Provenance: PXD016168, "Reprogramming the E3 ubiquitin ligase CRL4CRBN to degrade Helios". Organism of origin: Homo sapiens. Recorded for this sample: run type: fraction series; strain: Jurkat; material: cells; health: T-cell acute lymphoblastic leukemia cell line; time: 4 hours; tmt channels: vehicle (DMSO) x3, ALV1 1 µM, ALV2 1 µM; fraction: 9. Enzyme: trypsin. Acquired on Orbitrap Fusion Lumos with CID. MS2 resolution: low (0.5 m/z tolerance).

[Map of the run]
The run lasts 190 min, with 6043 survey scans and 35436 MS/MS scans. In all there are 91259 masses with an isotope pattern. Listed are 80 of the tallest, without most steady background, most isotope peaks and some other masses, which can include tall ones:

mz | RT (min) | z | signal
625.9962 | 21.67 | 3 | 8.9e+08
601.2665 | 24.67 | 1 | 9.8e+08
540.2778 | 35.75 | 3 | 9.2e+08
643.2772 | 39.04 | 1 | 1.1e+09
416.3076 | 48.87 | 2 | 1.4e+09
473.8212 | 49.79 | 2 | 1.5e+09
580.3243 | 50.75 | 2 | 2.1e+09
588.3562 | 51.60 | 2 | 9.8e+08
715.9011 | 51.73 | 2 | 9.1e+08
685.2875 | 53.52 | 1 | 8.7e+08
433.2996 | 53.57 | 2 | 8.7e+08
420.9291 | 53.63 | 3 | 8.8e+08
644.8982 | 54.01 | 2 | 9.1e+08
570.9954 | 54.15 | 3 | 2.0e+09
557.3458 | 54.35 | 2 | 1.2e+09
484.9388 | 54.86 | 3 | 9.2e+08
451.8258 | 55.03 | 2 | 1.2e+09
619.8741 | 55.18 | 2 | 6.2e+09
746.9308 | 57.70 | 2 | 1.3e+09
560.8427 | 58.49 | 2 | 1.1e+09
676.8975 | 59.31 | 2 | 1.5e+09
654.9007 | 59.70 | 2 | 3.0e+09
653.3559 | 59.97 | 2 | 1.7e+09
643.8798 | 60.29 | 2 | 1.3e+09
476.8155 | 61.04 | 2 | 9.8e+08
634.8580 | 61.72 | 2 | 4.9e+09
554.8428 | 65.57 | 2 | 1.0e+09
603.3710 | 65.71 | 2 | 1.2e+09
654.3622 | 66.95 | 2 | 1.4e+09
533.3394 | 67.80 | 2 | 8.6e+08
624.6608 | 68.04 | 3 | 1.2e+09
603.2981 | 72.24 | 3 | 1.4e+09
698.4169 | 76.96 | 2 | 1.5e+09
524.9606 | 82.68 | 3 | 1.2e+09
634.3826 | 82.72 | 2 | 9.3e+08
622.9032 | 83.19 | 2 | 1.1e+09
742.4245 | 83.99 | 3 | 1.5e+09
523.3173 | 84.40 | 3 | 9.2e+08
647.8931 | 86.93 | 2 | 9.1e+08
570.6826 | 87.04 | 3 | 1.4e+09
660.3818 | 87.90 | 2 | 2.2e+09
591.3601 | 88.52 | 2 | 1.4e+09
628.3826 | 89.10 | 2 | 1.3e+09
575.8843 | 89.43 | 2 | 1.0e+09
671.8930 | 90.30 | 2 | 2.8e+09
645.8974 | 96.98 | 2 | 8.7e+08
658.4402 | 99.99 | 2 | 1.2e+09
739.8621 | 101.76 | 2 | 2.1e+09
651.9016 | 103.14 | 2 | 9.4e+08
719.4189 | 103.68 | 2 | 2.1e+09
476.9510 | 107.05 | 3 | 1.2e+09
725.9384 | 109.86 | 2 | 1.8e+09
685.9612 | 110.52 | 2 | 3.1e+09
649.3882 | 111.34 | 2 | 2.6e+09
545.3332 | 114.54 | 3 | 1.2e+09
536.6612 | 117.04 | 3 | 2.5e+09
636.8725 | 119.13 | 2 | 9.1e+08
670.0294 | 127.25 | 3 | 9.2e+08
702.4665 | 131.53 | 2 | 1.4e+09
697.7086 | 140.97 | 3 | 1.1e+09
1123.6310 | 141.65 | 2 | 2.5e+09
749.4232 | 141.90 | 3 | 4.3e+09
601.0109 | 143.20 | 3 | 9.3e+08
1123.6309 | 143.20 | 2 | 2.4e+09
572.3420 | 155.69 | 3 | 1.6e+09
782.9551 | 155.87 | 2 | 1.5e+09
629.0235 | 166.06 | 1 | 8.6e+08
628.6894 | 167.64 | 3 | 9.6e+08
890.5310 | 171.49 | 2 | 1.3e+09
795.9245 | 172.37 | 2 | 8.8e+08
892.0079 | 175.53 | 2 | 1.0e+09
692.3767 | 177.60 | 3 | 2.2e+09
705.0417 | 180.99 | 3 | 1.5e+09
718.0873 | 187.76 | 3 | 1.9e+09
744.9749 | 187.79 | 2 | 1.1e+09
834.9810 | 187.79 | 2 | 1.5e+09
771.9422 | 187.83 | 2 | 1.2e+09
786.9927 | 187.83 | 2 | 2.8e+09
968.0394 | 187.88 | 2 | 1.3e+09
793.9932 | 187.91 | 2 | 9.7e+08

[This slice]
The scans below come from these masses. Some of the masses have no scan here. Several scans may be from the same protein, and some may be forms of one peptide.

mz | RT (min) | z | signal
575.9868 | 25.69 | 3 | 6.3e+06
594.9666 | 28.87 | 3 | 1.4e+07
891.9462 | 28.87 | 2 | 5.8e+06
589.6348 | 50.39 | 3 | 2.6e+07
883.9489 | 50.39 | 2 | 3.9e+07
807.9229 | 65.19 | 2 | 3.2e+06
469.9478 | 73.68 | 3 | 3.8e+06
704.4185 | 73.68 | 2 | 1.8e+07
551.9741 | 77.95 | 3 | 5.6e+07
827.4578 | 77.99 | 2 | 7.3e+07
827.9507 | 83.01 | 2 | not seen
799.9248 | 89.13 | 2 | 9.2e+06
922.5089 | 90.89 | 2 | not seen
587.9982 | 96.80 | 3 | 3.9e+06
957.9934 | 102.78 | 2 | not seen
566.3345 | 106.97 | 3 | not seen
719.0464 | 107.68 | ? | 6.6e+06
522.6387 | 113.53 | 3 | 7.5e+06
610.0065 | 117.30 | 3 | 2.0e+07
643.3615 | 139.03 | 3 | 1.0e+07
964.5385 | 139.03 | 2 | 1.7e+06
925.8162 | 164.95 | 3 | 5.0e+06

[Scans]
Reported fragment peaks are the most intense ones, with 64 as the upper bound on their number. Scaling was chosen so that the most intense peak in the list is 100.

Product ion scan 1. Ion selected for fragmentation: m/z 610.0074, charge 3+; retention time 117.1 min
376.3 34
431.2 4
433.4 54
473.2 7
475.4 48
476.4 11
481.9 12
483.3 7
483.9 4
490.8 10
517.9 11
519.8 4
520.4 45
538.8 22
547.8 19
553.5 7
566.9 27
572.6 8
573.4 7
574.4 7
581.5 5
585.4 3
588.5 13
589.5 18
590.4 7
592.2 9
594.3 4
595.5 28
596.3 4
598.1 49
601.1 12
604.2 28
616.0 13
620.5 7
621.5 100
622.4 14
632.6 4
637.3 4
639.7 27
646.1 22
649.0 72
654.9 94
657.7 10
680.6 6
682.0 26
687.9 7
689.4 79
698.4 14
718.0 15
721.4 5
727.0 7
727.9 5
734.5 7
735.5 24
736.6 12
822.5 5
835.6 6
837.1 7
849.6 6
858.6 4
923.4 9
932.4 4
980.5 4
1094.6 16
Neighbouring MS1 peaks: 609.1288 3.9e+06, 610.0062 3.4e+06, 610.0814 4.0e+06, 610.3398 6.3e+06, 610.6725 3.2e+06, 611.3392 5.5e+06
Candidate: [TMT6plex]-NMLFSGTNITSGK[TMT6plex]
Estimated probability: 99%
Assignments:
* 376.3 = y(1)
* 433.4 = y(2)
* 475.4 = y(7) 2+ or b(2)
* 481.9 = b(7)-H2O 2+
* 490.8 = b(7) 2+
* 520.4 = y(3)
* 547.8 = b(8) 2+ or y(9) 2+
* 588.5 = b(3)
* 595.5 = b(9)-H2O 2+
* 621.5 = y(4)
* 622.4 = y(4) M+1
* 646.1 = b(10)-H2O 2+
* 654.9 = b(10) 2+
* 689.4 = b(11)-H2O 2+
* 698.4 = b(11) 2+
* 718.0 = b(12)-H2O 2+
* 727.0 = b(12) 2+
* 734.5 = y(5)
* 735.5 = b(4)
* 736.6 = b(4) M+1
* 822.5 = b(5)
* 980.5 = b(7)
* 1094.6 = b(8)

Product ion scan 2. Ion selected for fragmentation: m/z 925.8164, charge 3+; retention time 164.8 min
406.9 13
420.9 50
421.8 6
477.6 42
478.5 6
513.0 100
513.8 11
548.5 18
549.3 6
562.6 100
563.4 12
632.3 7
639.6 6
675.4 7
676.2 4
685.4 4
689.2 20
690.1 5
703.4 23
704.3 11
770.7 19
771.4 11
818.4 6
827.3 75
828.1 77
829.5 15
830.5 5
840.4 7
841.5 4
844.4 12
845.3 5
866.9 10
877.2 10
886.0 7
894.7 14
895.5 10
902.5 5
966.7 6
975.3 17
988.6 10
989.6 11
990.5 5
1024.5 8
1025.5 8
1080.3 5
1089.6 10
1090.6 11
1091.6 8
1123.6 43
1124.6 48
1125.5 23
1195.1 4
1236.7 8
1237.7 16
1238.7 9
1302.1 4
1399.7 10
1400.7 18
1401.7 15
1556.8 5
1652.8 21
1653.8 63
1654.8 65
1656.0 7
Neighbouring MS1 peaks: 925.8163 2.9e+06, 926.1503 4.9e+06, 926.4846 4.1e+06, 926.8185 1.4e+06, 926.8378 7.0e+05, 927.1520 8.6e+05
Candidate: [TMT6plex]-EEGSAHLAVPGVYFTC[Carbamidomethyl]PLTGATLR
Estimated probability: 99%
Assignments:
* 420.9 = b(6) 2+
* 477.6 = b(7) 2+
* 513.0 = b(8) 2+
* 562.6 = b(9) 2+
* 632.3 = b(4)
* 639.6 = b(11) 2+
* 675.4 = a(5)
* 685.4 = b(5)-H2O
* 689.2 = b(12) 2+
* 703.4 = b(5)
* 704.3 = b(5) M+1
* 770.7 = b(13) 2+
* 827.3 = y(15) 2+
* 840.4 = b(6)
* 841.5 = b(6) M+1
* 844.4 = b(14) 2+
* 894.7 = b(15) 2+
* 988.6 = y(9)
* 1024.5 = b(8)
* 1089.6 = y(10)
* 1123.6 = b(9)
* 1236.7 = y(11)
* 1399.7 = y(12)
* 1652.8 = y(15)

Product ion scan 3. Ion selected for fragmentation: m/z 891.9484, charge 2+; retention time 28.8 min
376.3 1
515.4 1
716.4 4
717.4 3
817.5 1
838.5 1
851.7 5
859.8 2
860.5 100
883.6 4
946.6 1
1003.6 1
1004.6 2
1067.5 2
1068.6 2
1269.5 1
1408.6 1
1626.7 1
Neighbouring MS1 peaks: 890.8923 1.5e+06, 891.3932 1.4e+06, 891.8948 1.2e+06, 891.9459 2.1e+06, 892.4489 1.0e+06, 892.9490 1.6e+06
Candidate: [TMT6plex]-IEEDTENM[Oxidation]AEK[TMT6plex]
Estimated probability: 90%
Assignments:
* 376.3 = y(1)
* 716.4 = b(4)
* 817.5 = b(5)
* 946.6 = b(6)
* 1067.5 = y(7)

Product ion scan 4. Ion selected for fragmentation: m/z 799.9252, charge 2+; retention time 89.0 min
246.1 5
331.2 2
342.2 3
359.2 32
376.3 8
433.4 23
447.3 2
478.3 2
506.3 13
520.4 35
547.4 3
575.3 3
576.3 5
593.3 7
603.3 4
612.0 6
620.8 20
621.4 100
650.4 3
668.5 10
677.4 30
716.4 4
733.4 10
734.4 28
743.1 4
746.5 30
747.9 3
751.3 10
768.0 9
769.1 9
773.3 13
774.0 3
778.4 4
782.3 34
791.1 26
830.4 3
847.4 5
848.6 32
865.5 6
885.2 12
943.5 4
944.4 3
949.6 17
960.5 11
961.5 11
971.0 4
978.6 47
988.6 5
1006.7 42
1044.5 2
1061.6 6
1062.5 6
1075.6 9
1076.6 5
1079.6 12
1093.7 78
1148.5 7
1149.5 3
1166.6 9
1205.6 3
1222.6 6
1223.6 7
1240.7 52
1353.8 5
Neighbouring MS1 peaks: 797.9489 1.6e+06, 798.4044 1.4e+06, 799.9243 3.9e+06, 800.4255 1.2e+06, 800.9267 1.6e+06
Against scan 1, the neutral mass is about 229.16 Da lighter. The peaks in common include that scan's y(1), y(2), y(3), y(4) and y(5). Shifted by that mass: that scan's b(3) to 359.2, b(4) to 506.3, b(5) to 593.3, b(7) to 751.3, b(8) to 865.5.
Candidate: NMLFSGTNITSGK[TMT6plex]
Estimated probability: 99%
Assignments:
* 246.1 = b(2)
* 331.2 = a(3)
* 342.2 = b(3)-NH3
* 359.2 = b(3)
* 376.3 = y(1)
* 433.4 = y(2)
* 478.3 = a(4)
* 506.3 = b(4)
* 520.4 = y(3)
* 547.4 = y(9) 2+
* 575.3 = b(5)-H2O
* 576.3 = b(5)-NH3
* 593.3 = b(5)
* 620.8 = y(10) 2+
* 621.4 = y(4)
* 650.4 = b(6)
* 668.5 = y(11)-H2O 2+
* 677.4 = y(11) 2+
* 733.4 = b(7)-H2O
* 734.4 = y(5)
* 743.1 = y(12) 2+
* 751.3 = b(7)
* 791.1 = precursor-H2O 2+
* 847.4 = b(8)-H2O
* 848.6 = y(6)
* 865.5 = b(8)
* 949.6 = y(7)
* 960.5 = b(9)-H2O
* 978.6 = b(9)
* 988.6 = y(8)-H2O
* 1006.7 = y(8)
* 1061.6 = b(10)-H2O
* 1062.5 = b(10)-NH3
* 1075.6 = y(9)-H2O
* 1079.6 = b(10)
* 1093.7 = y(9)
* 1148.5 = b(11)-H2O
* 1166.6 = b(11)
* 1205.6 = b(12)-H2O
* 1222.6 = y(10)-H2O
* 1223.6 = b(12)
* 1240.7 = y(10)
* 1353.8 = y(11)

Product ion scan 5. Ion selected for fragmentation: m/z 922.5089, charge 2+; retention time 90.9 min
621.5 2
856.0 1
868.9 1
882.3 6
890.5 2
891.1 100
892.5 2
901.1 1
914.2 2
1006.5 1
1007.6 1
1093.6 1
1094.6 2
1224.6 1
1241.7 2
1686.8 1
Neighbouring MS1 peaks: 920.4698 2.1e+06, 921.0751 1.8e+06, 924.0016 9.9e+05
Candidate: [TMT6plex]-NM[Oxidation]LFSGTNITSGK[TMT6plex]
Estimated probability: 90%
Assignments:
* 621.5 = y(4)

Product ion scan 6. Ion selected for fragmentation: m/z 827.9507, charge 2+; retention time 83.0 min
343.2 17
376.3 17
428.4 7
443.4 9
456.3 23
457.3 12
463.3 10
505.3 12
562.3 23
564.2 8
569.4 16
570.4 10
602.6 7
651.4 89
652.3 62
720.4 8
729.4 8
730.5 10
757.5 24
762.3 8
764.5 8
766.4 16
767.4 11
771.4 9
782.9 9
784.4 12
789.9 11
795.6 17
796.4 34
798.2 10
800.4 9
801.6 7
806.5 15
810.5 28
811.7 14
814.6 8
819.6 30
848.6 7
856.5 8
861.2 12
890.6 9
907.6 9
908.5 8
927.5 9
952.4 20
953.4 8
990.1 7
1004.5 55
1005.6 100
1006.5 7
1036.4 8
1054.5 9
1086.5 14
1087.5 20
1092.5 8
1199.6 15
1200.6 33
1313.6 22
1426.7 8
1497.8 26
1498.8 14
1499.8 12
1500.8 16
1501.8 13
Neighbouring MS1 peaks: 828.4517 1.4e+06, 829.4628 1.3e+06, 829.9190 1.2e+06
Candidate: [TMT6plex]-LILC[Carbamidomethyl]C[Carbamidomethyl]N[Deamidated]STSK[TMT6plex]
Estimated probability: 99%
Assignments:
* 343.2 = b(1)
* 376.3 = y(1)
* 428.4 = a(2)
* 456.3 = b(2)
* 463.3 = y(2)
* 564.2 = y(3)
* 569.4 = b(3)
* 651.4 = y(4)
* 729.4 = b(4)
* 766.4 = y(5)
* 1004.5 = b(6)
* 1086.5 = y(7)
* 1199.6 = y(8)

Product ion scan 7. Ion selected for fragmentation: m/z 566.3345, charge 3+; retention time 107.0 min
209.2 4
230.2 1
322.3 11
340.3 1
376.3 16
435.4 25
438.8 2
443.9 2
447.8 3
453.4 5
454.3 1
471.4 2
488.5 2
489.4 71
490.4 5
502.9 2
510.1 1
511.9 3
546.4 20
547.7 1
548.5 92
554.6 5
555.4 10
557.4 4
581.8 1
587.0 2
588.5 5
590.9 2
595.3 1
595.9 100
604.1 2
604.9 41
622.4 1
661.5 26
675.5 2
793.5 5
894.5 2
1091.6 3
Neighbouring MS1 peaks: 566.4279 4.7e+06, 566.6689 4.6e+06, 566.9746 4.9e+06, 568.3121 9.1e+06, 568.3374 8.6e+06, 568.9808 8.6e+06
Candidate: [TMT6plex]-YSEAITQSVLK[TMT6plex]
Estimated probability: 99%
Assignments:
* 376.3 = y(1)
* 443.9 = y(6)-H2O 2+
* 447.8 = b(6) 2+
* 489.4 = y(2)
* 490.4 = y(2) M+1
* 511.9 = b(7) 2+
* 546.4 = b(8)-H2O 2+
* 555.4 = b(8) 2+
* 588.5 = y(3)
* 595.9 = b(9)-H2O 2+
* 604.9 = b(9) 2+
* 661.5 = b(10) 2+
* 675.5 = y(4)
* 793.5 = b(5)
* 894.5 = b(6)
* 1091.6 = b(8)-H2O

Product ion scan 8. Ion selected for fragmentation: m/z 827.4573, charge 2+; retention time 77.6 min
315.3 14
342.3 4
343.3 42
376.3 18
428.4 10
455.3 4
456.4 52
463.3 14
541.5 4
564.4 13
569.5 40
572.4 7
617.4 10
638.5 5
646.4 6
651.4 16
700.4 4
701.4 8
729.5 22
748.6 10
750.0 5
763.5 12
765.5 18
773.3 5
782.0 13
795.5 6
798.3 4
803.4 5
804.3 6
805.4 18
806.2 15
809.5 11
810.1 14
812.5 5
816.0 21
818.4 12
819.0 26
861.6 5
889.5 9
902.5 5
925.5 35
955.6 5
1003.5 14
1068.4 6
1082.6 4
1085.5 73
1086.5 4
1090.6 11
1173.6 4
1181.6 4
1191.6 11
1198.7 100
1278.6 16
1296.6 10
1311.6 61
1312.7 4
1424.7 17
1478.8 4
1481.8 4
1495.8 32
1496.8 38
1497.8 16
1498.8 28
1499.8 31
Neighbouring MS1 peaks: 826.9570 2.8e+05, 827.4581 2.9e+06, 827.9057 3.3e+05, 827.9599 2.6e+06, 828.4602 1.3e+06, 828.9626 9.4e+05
Against scan 6, this peptide measures about 0.99 Da lighter. Recurring here: scan 6's b(1), b(2), b(3), b(4), y(1), y(2), y(3) and y(4).
Candidate: [TMT6plex]-LILC[Carbamidomethyl]C[Carbamidomethyl]NSTSK[TMT6plex]
Estimated probability: 99%
Assignments:
* 315.3 = a(1)
* 343.3 = b(1)
* 376.3 = y(1)
* 428.4 = a(2)
* 456.4 = b(2)
* 463.3 = y(2)
* 541.5 = a(3)
* 564.4 = y(3)
* 569.5 = b(3)
* 651.4 = y(4)
* 701.4 = a(4)
* 729.5 = b(4)
* 765.5 = y(5)
* 818.4 = precursor-H2O 2+
* 861.6 = a(5)
* 889.5 = b(5)
* 925.5 = y(6)
* 1003.5 = b(6)
* 1068.4 = y(7)-NH3
* 1085.5 = y(7)
* 1086.5 = y(7) M+1
* 1090.6 = b(7)
* 1173.6 = b(8)-H2O
* 1181.6 = y(8)-NH3
* 1191.6 = b(8)
* 1198.7 = y(8)
* 1278.6 = b(9)
* 1311.6 = y(9)
* 1312.7 = y(9) M+1

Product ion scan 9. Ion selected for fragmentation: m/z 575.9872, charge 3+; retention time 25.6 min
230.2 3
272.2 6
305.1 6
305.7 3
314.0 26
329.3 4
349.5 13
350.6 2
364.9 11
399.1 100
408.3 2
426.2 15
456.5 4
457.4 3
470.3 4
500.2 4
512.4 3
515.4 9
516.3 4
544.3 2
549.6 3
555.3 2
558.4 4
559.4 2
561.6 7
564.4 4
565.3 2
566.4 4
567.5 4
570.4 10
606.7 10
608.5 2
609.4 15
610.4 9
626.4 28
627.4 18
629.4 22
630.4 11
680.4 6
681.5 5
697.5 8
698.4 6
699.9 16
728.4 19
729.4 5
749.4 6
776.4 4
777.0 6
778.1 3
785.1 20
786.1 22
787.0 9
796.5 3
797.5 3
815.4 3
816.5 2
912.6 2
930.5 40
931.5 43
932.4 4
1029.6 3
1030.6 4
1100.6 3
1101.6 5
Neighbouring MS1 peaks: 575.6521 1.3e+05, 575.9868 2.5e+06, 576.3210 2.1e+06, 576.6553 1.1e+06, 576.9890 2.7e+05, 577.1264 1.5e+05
Candidate: [TMT6plex]-VGENVSDVAPTRPR
Estimated probability: 99%
Assignments:
* 272.2 = y(2)
* 314.0 = y(5) 2+
* 329.3 = b(1)
* 349.5 = y(6) 2+
* 364.9 = b(5) 2+
* 399.1 = y(7) 2+
* 456.5 = y(8) 2+
* 512.4 = y(4)-NH3
* 515.4 = b(3) or b(8) 2+
* 549.6 = y(10) 2+
* 570.4 = precursor-H2O 3+
* 606.7 = y(11) 2+
* 609.4 = y(5)-NH3
* 626.4 = y(5)
* 629.4 = b(4)
* 630.4 = b(4) M+1
* 680.4 = y(6)-NH3
* 697.5 = y(6)
* 699.9 = y(13) 2+
* 728.4 = b(5)
* 729.4 = b(5) M+1
* 796.5 = y(7)
* 797.5 = b(6)-H2O
* 815.4 = b(6)
* 930.5 = b(7)
* 1029.6 = b(8)
* 1100.6 = b(9)

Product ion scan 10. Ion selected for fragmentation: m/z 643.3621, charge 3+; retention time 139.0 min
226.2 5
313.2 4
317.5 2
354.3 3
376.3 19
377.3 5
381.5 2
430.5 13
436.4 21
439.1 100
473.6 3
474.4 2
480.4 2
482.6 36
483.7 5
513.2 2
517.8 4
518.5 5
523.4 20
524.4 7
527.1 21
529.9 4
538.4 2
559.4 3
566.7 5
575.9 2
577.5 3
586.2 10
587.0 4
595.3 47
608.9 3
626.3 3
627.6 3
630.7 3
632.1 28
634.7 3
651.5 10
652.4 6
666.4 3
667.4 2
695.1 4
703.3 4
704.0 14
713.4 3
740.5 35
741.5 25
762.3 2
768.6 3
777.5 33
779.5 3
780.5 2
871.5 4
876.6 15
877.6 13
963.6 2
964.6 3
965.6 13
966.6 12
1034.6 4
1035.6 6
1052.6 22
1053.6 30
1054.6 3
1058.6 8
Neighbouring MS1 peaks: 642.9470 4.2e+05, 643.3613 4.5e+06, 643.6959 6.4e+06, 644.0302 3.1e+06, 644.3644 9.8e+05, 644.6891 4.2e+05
Candidate: [TMT6plex]-FYSLPQSPQQFK[TMT6plex]
Estimated probability: 99%
Assignments:
* 376.3 = y(1)
* 439.1 = y(5) 2+
* 482.6 = y(6) 2+
* 517.8 = b(7)-H2O 2+
* 523.4 = y(2)
* 524.4 = y(2) M+1
* 527.1 = b(7) 2+
* 595.3 = y(8) 2+
* 651.5 = y(3)
* 652.4 = y(3) M+1
* 740.5 = b(4)
* 779.5 = y(4)
* 876.6 = y(5)
* 963.6 = y(6)
* 965.6 = b(6)
* 1034.6 = b(7)-H2O
* 1052.6 = b(7)

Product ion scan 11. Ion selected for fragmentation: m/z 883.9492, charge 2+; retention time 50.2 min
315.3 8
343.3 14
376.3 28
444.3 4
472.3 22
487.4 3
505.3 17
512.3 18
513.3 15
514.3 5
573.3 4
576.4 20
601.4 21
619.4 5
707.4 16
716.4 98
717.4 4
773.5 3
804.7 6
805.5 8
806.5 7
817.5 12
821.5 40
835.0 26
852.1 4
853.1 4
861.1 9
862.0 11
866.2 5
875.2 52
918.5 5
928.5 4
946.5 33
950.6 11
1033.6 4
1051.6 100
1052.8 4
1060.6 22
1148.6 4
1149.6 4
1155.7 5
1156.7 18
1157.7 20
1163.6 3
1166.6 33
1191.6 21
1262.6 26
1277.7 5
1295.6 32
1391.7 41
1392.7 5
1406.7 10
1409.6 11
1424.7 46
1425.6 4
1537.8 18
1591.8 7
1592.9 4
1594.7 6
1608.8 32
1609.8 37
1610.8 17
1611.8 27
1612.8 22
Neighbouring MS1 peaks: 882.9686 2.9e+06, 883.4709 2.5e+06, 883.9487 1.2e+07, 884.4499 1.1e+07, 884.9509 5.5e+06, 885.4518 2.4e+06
Compared with scan 3, the neutral mass is about 16.00 Da lighter. The peaks in common include that scan's b(4), b(5), b(6) and y(1). Moved by the same mass: that scan's y(7) to 1051.6.
Candidate: [TMT6plex]-IEEDTENMAEK[TMT6plex]
Estimated probability: 99%
Assignments:
* 315.3 = a(1)
* 343.3 = b(1)
* 376.3 = y(1)
* 444.3 = a(2)
* 472.3 = b(2)
* 487.4 = y(2)-H2O
* 505.3 = y(2)
* 573.3 = a(3)
* 576.4 = y(3)
* 601.4 = b(3)
* 707.4 = y(4)
* 716.4 = b(4)
* 717.4 = b(4) M+1
* 817.5 = b(5)
* 821.5 = y(5)
* 875.2 = precursor-H2O 2+
* 918.5 = a(6)
* 928.5 = b(6)-H2O
* 946.5 = b(6)
* 950.6 = y(6)
* 1033.6 = y(7)-H2O
* 1051.6 = y(7)
* 1052.8 = y(7) M+1
* 1060.6 = b(7)
* 1148.6 = y(8)-H2O
* 1149.6 = y(8)-NH3
* 1163.6 = a(8)
* 1166.6 = y(8)
* 1191.6 = b(8)
* 1262.6 = b(9)
* 1277.7 = y(9)-H2O
* 1295.6 = y(9)
* 1391.7 = b(10)
* 1392.7 = b(10) M+1
* 1406.7 = y(10)-H2O
* 1424.7 = y(10)
* 1425.6 = y(10) M+1

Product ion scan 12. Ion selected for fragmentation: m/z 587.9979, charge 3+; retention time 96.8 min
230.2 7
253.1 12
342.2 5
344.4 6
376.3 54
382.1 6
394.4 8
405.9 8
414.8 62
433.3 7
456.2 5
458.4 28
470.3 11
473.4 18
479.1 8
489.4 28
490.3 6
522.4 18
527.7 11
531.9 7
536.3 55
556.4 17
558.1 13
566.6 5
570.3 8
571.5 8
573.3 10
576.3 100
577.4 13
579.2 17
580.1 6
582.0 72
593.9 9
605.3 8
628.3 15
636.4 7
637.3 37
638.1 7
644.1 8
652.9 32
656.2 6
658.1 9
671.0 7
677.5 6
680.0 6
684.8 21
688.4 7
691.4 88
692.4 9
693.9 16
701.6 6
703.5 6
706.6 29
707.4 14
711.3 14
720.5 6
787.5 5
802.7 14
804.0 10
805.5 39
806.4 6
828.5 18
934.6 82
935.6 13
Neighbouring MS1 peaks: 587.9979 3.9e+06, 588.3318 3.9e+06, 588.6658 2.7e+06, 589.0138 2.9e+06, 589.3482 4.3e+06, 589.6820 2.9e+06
Candidate: [TMT6plex]-LDFTVEHDSLK[TMT6plex]
Estimated probability: 99%
Assignments:
* 376.3 = y(1)
* 394.4 = b(5)-H2O 2+
* 405.9 = y(5)-H2O 2+
* 414.8 = y(5) 2+
* 458.4 = b(2)
* 470.3 = y(6)-H2O 2+
* 489.4 = y(2)
* 490.3 = y(2) M+1
* 536.3 = b(7) 2+
* 576.3 = y(3)
* 579.2 = y(8) 2+
* 582.0 = precursor-H2O 3+
* 593.9 = b(8) 2+
* 605.3 = b(3)
* 628.3 = b(9)-H2O 2+
* 637.3 = b(9) 2+
* 652.9 = y(9) 2+
* 684.8 = b(10)-H2O 2+
* 688.4 = b(4)-H2O
* 691.4 = y(4)
* 692.4 = y(4) M+1
* 693.9 = b(10) 2+
* 787.5 = b(5)-H2O
* 805.5 = b(5)
* 806.4 = b(5) M+1
* 828.5 = y(5)
* 934.6 = b(6)
* 935.6 = b(6) M+1

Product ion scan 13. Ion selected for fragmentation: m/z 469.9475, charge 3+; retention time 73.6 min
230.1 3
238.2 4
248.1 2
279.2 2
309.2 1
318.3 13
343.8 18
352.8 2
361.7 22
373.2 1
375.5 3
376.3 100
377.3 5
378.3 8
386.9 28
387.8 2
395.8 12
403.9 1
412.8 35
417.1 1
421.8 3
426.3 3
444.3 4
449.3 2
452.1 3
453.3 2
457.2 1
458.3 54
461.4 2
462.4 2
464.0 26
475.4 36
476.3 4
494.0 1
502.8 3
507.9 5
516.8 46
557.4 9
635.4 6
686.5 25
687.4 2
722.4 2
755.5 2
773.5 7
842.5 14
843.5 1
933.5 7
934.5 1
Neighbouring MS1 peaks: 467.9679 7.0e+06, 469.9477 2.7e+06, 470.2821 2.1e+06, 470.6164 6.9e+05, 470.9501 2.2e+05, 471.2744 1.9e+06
Candidate: [TMT6plex]-TLLESC[Carbamidomethyl]VK[TMT6plex]
Estimated probability: 99%
Assignments:
* 238.2 = y(2) 2+
* 318.3 = y(3) 2+
* 343.8 = b(4) 2+
* 361.7 = y(4) 2+
* 376.3 = y(1)
* 377.3 = y(1) M+1
* 378.3 = b(5)-H2O 2+
* 444.3 = b(2)
* 458.3 = b(6)-H2O 2+
* 464.0 = precursor-H2O 3+
* 475.4 = y(2)
* 476.3 = y(2) M+1
* 507.9 = b(7)-H2O 2+
* 516.8 = b(7) 2+
* 557.4 = b(3)
* 635.4 = y(3)
* 686.5 = b(4)
* 687.4 = b(4) M+1
* 722.4 = y(4)
* 755.5 = b(5)-H2O
* 773.5 = b(5)
* 933.5 = b(6)
* 934.5 = b(6) M+1

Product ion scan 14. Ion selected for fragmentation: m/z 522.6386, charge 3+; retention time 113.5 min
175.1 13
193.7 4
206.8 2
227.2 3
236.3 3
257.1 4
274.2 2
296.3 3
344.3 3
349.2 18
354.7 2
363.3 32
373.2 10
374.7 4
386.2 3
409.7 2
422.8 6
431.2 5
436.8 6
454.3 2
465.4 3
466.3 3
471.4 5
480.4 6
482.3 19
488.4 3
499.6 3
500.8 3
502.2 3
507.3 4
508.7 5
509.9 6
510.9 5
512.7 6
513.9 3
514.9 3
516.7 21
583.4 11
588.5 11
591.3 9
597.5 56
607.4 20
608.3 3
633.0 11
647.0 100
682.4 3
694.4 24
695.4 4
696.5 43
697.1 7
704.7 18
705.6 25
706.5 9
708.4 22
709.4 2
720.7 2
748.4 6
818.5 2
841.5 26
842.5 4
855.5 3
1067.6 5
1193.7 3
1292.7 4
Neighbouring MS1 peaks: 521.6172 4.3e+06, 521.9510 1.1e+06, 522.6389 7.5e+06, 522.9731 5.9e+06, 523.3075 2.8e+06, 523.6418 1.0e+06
Candidate: [TMT6plex]-RIPEFSSFVVR
Estimated probability: 99%
Assignments:
* 175.1 = y(1)
* 193.7 = b(1) 2+
* 257.1 = y(2)-NH3
* 274.2 = y(2)
* 363.3 = b(4) 2+
* 373.2 = y(3)
* 386.2 = b(1)
* 436.8 = b(5) 2+
* 480.4 = b(6) 2+
* 482.3 = b(2)-NH3
* 516.7 = precursor-H2O 3+
* 588.5 = b(8)-H2O 2+
* 591.3 = y(10) 2+
* 597.5 = b(8) 2+
* 607.4 = y(5)
* 608.3 = y(5) M+1
* 647.0 = b(9) 2+
* 694.4 = y(6)
* 695.4 = y(6) M+1
* 696.5 = b(10) 2+
* 708.4 = b(4)-NH3
* 709.4 = b(4)-NH3 M+1
* 841.5 = y(7)
* 842.5 = y(7) M+1
* 1067.6 = y(9)
* 1193.7 = b(8)
* 1292.7 = b(9)

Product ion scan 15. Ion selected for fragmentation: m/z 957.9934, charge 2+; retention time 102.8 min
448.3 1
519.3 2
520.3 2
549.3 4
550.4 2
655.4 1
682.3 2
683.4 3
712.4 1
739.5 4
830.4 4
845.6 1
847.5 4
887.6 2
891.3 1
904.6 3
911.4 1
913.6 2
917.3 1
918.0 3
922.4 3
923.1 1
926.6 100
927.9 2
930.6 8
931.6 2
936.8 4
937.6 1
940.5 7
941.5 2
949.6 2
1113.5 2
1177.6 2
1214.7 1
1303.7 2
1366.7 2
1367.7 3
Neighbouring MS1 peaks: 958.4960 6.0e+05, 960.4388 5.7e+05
Candidate: [TMT6plex]-SM[Oxidation]FTQALNLDSTSVR
Estimated probability: 90%
Assignments:
* 549.3 = y(5)

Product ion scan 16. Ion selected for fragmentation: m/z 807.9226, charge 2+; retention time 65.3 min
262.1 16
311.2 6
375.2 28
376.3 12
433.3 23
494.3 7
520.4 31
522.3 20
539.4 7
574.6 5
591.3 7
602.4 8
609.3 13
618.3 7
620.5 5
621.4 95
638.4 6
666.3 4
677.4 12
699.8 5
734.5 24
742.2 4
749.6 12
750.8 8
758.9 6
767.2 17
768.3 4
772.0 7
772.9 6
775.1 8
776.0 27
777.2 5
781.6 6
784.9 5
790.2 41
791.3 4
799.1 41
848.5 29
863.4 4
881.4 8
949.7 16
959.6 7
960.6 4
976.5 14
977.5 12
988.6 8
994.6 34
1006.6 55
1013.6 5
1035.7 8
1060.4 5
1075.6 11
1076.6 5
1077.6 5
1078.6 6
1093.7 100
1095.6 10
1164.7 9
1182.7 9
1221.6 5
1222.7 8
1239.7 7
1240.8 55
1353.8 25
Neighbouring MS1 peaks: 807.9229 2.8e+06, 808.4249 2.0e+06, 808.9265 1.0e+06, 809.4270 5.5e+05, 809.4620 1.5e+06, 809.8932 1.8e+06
Against scan 4, the neutral mass is about 15.99 Da heavier. Recurring here: scan 4's y(5), y(6), y(7), y(8), y(9), y(10), y(11) and y(11) 2+. Moved by the same mass: scan 4's b(2) to 262.1, b(3) to 375.2, b(4) to 522.3, b(5) to 609.3, b(6) to 666.3.
Candidate: NM[Oxidation]LFSGTNITSGK[TMT6plex]
Estimated probability: 99%
Assignments:
* 262.1 = b(2)
* 375.2 = b(3)
* 433.3 = y(2)
* 494.3 = a(4)
* 520.4 = y(3)
* 522.3 = b(4)
* 591.3 = b(5)-H2O
* 609.3 = b(5)
* 621.4 = y(4)
* 638.4 = a(6)
* 666.3 = b(6)
* 677.4 = y(11) 2+
* 734.5 = y(5)
* 799.1 = precursor-H2O 2+
* 848.5 = y(6)
* 863.4 = b(8)-H2O
* 881.4 = b(8)
* 949.7 = y(7)
* 976.5 = b(9)-H2O
* 988.6 = y(8)-H2O
* 994.6 = b(9)
* 1006.6 = y(8)
* 1075.6 = y(9)-H2O
* 1077.6 = b(10)-H2O
* 1078.6 = b(10)-NH3
* 1093.7 = y(9)
* 1095.6 = b(10)
* 1164.7 = b(11)-H2O
* 1182.7 = b(11)
* 1221.6 = b(12)-H2O
* 1222.7 = y(10)-H2O or b(12)-NH3
* 1239.7 = b(12)
* 1240.8 = y(10)
* 1353.8 = y(11)

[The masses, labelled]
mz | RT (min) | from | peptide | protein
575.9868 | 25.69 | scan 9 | [TMT6plex]-VGENVSDVAPTRPR | TUBGCP6
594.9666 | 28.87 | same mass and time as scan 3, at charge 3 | [TMT6plex]-IEEDTENM[Oxidation]AEK[TMT6plex] | VPS37B
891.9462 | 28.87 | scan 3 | [TMT6plex]-IEEDTENM[Oxidation]AEK[TMT6plex] | VPS37B
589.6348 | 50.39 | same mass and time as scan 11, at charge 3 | [TMT6plex]-IEEDTENMAEK[TMT6plex] | VPS37B
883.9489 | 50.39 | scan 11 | [TMT6plex]-IEEDTENMAEK[TMT6plex] | VPS37B
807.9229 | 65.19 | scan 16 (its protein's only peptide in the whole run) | NM[Oxidation]LFSGTNITSGK[TMT6plex] | ATP2A3 (rests on one peptide)
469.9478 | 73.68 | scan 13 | [TMT6plex]-TLLESC[Carbamidomethyl]VK[TMT6plex] | URB1
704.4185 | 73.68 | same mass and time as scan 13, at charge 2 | [TMT6plex]-TLLESC[Carbamidomethyl]VK[TMT6plex] | URB1
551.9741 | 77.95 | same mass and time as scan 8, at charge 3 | [TMT6plex]-LILC[Carbamidomethyl]C[Carbamidomethyl]NSTSK[TMT6plex] | RFC3
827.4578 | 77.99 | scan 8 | [TMT6plex]-LILC[Carbamidomethyl]C[Carbamidomethyl]NSTSK[TMT6plex] | RFC3
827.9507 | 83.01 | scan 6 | [TMT6plex]-LILC[Carbamidomethyl]C[Carbamidomethyl]N[Deamidated]STSK[TMT6plex] | RFC3
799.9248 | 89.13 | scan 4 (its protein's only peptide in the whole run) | NMLFSGTNITSGK[TMT6plex] | ATP2A3 (rests on one peptide)
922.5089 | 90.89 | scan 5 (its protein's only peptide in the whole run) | [TMT6plex]-NM[Oxidation]LFSGTNITSGK[TMT6plex] | ATP2A3 (rests on one peptide)
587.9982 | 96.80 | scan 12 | [TMT6plex]-LDFTVEHDSLK[TMT6plex] | NOMO1 (or a close relative)
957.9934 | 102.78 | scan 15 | [TMT6plex]-SM[Oxidation]FTQALNLDSTSVR | URB1
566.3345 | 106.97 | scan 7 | [TMT6plex]-YSEAITQSVLK[TMT6plex] | URB1
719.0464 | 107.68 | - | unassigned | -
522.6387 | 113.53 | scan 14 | [TMT6plex]-RIPEFSSFVVR | DARS2
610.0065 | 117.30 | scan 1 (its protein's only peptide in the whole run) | [TMT6plex]-NMLFSGTNITSGK[TMT6plex] | ATP2A3 (rests on one peptide)
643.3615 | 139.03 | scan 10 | [TMT6plex]-FYSLPQSPQQFK[TMT6plex] | DARS2
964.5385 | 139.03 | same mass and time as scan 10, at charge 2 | [TMT6plex]-FYSLPQSPQQFK[TMT6plex] | DARS2
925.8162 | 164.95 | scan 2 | [TMT6plex]-EEGSAHLAVPGVYFTC[Carbamidomethyl]PLTGATLR | UBXN6

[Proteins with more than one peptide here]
- Scans 7, 13 and 15: 3 peptides of Nucleolar pre-ribosomal-associated protein 1 (URB1, O60287). These scans cover residues 438-452, 1075-1085 and 1381-1388 of its 2271 residues.
- Scans 10 and 14: 2 peptides of Aspartate--tRNA ligase, mitochondrial (DARS2, Q6PI48). These scans cover residues 40-50 and 236-247 of its 645 residues.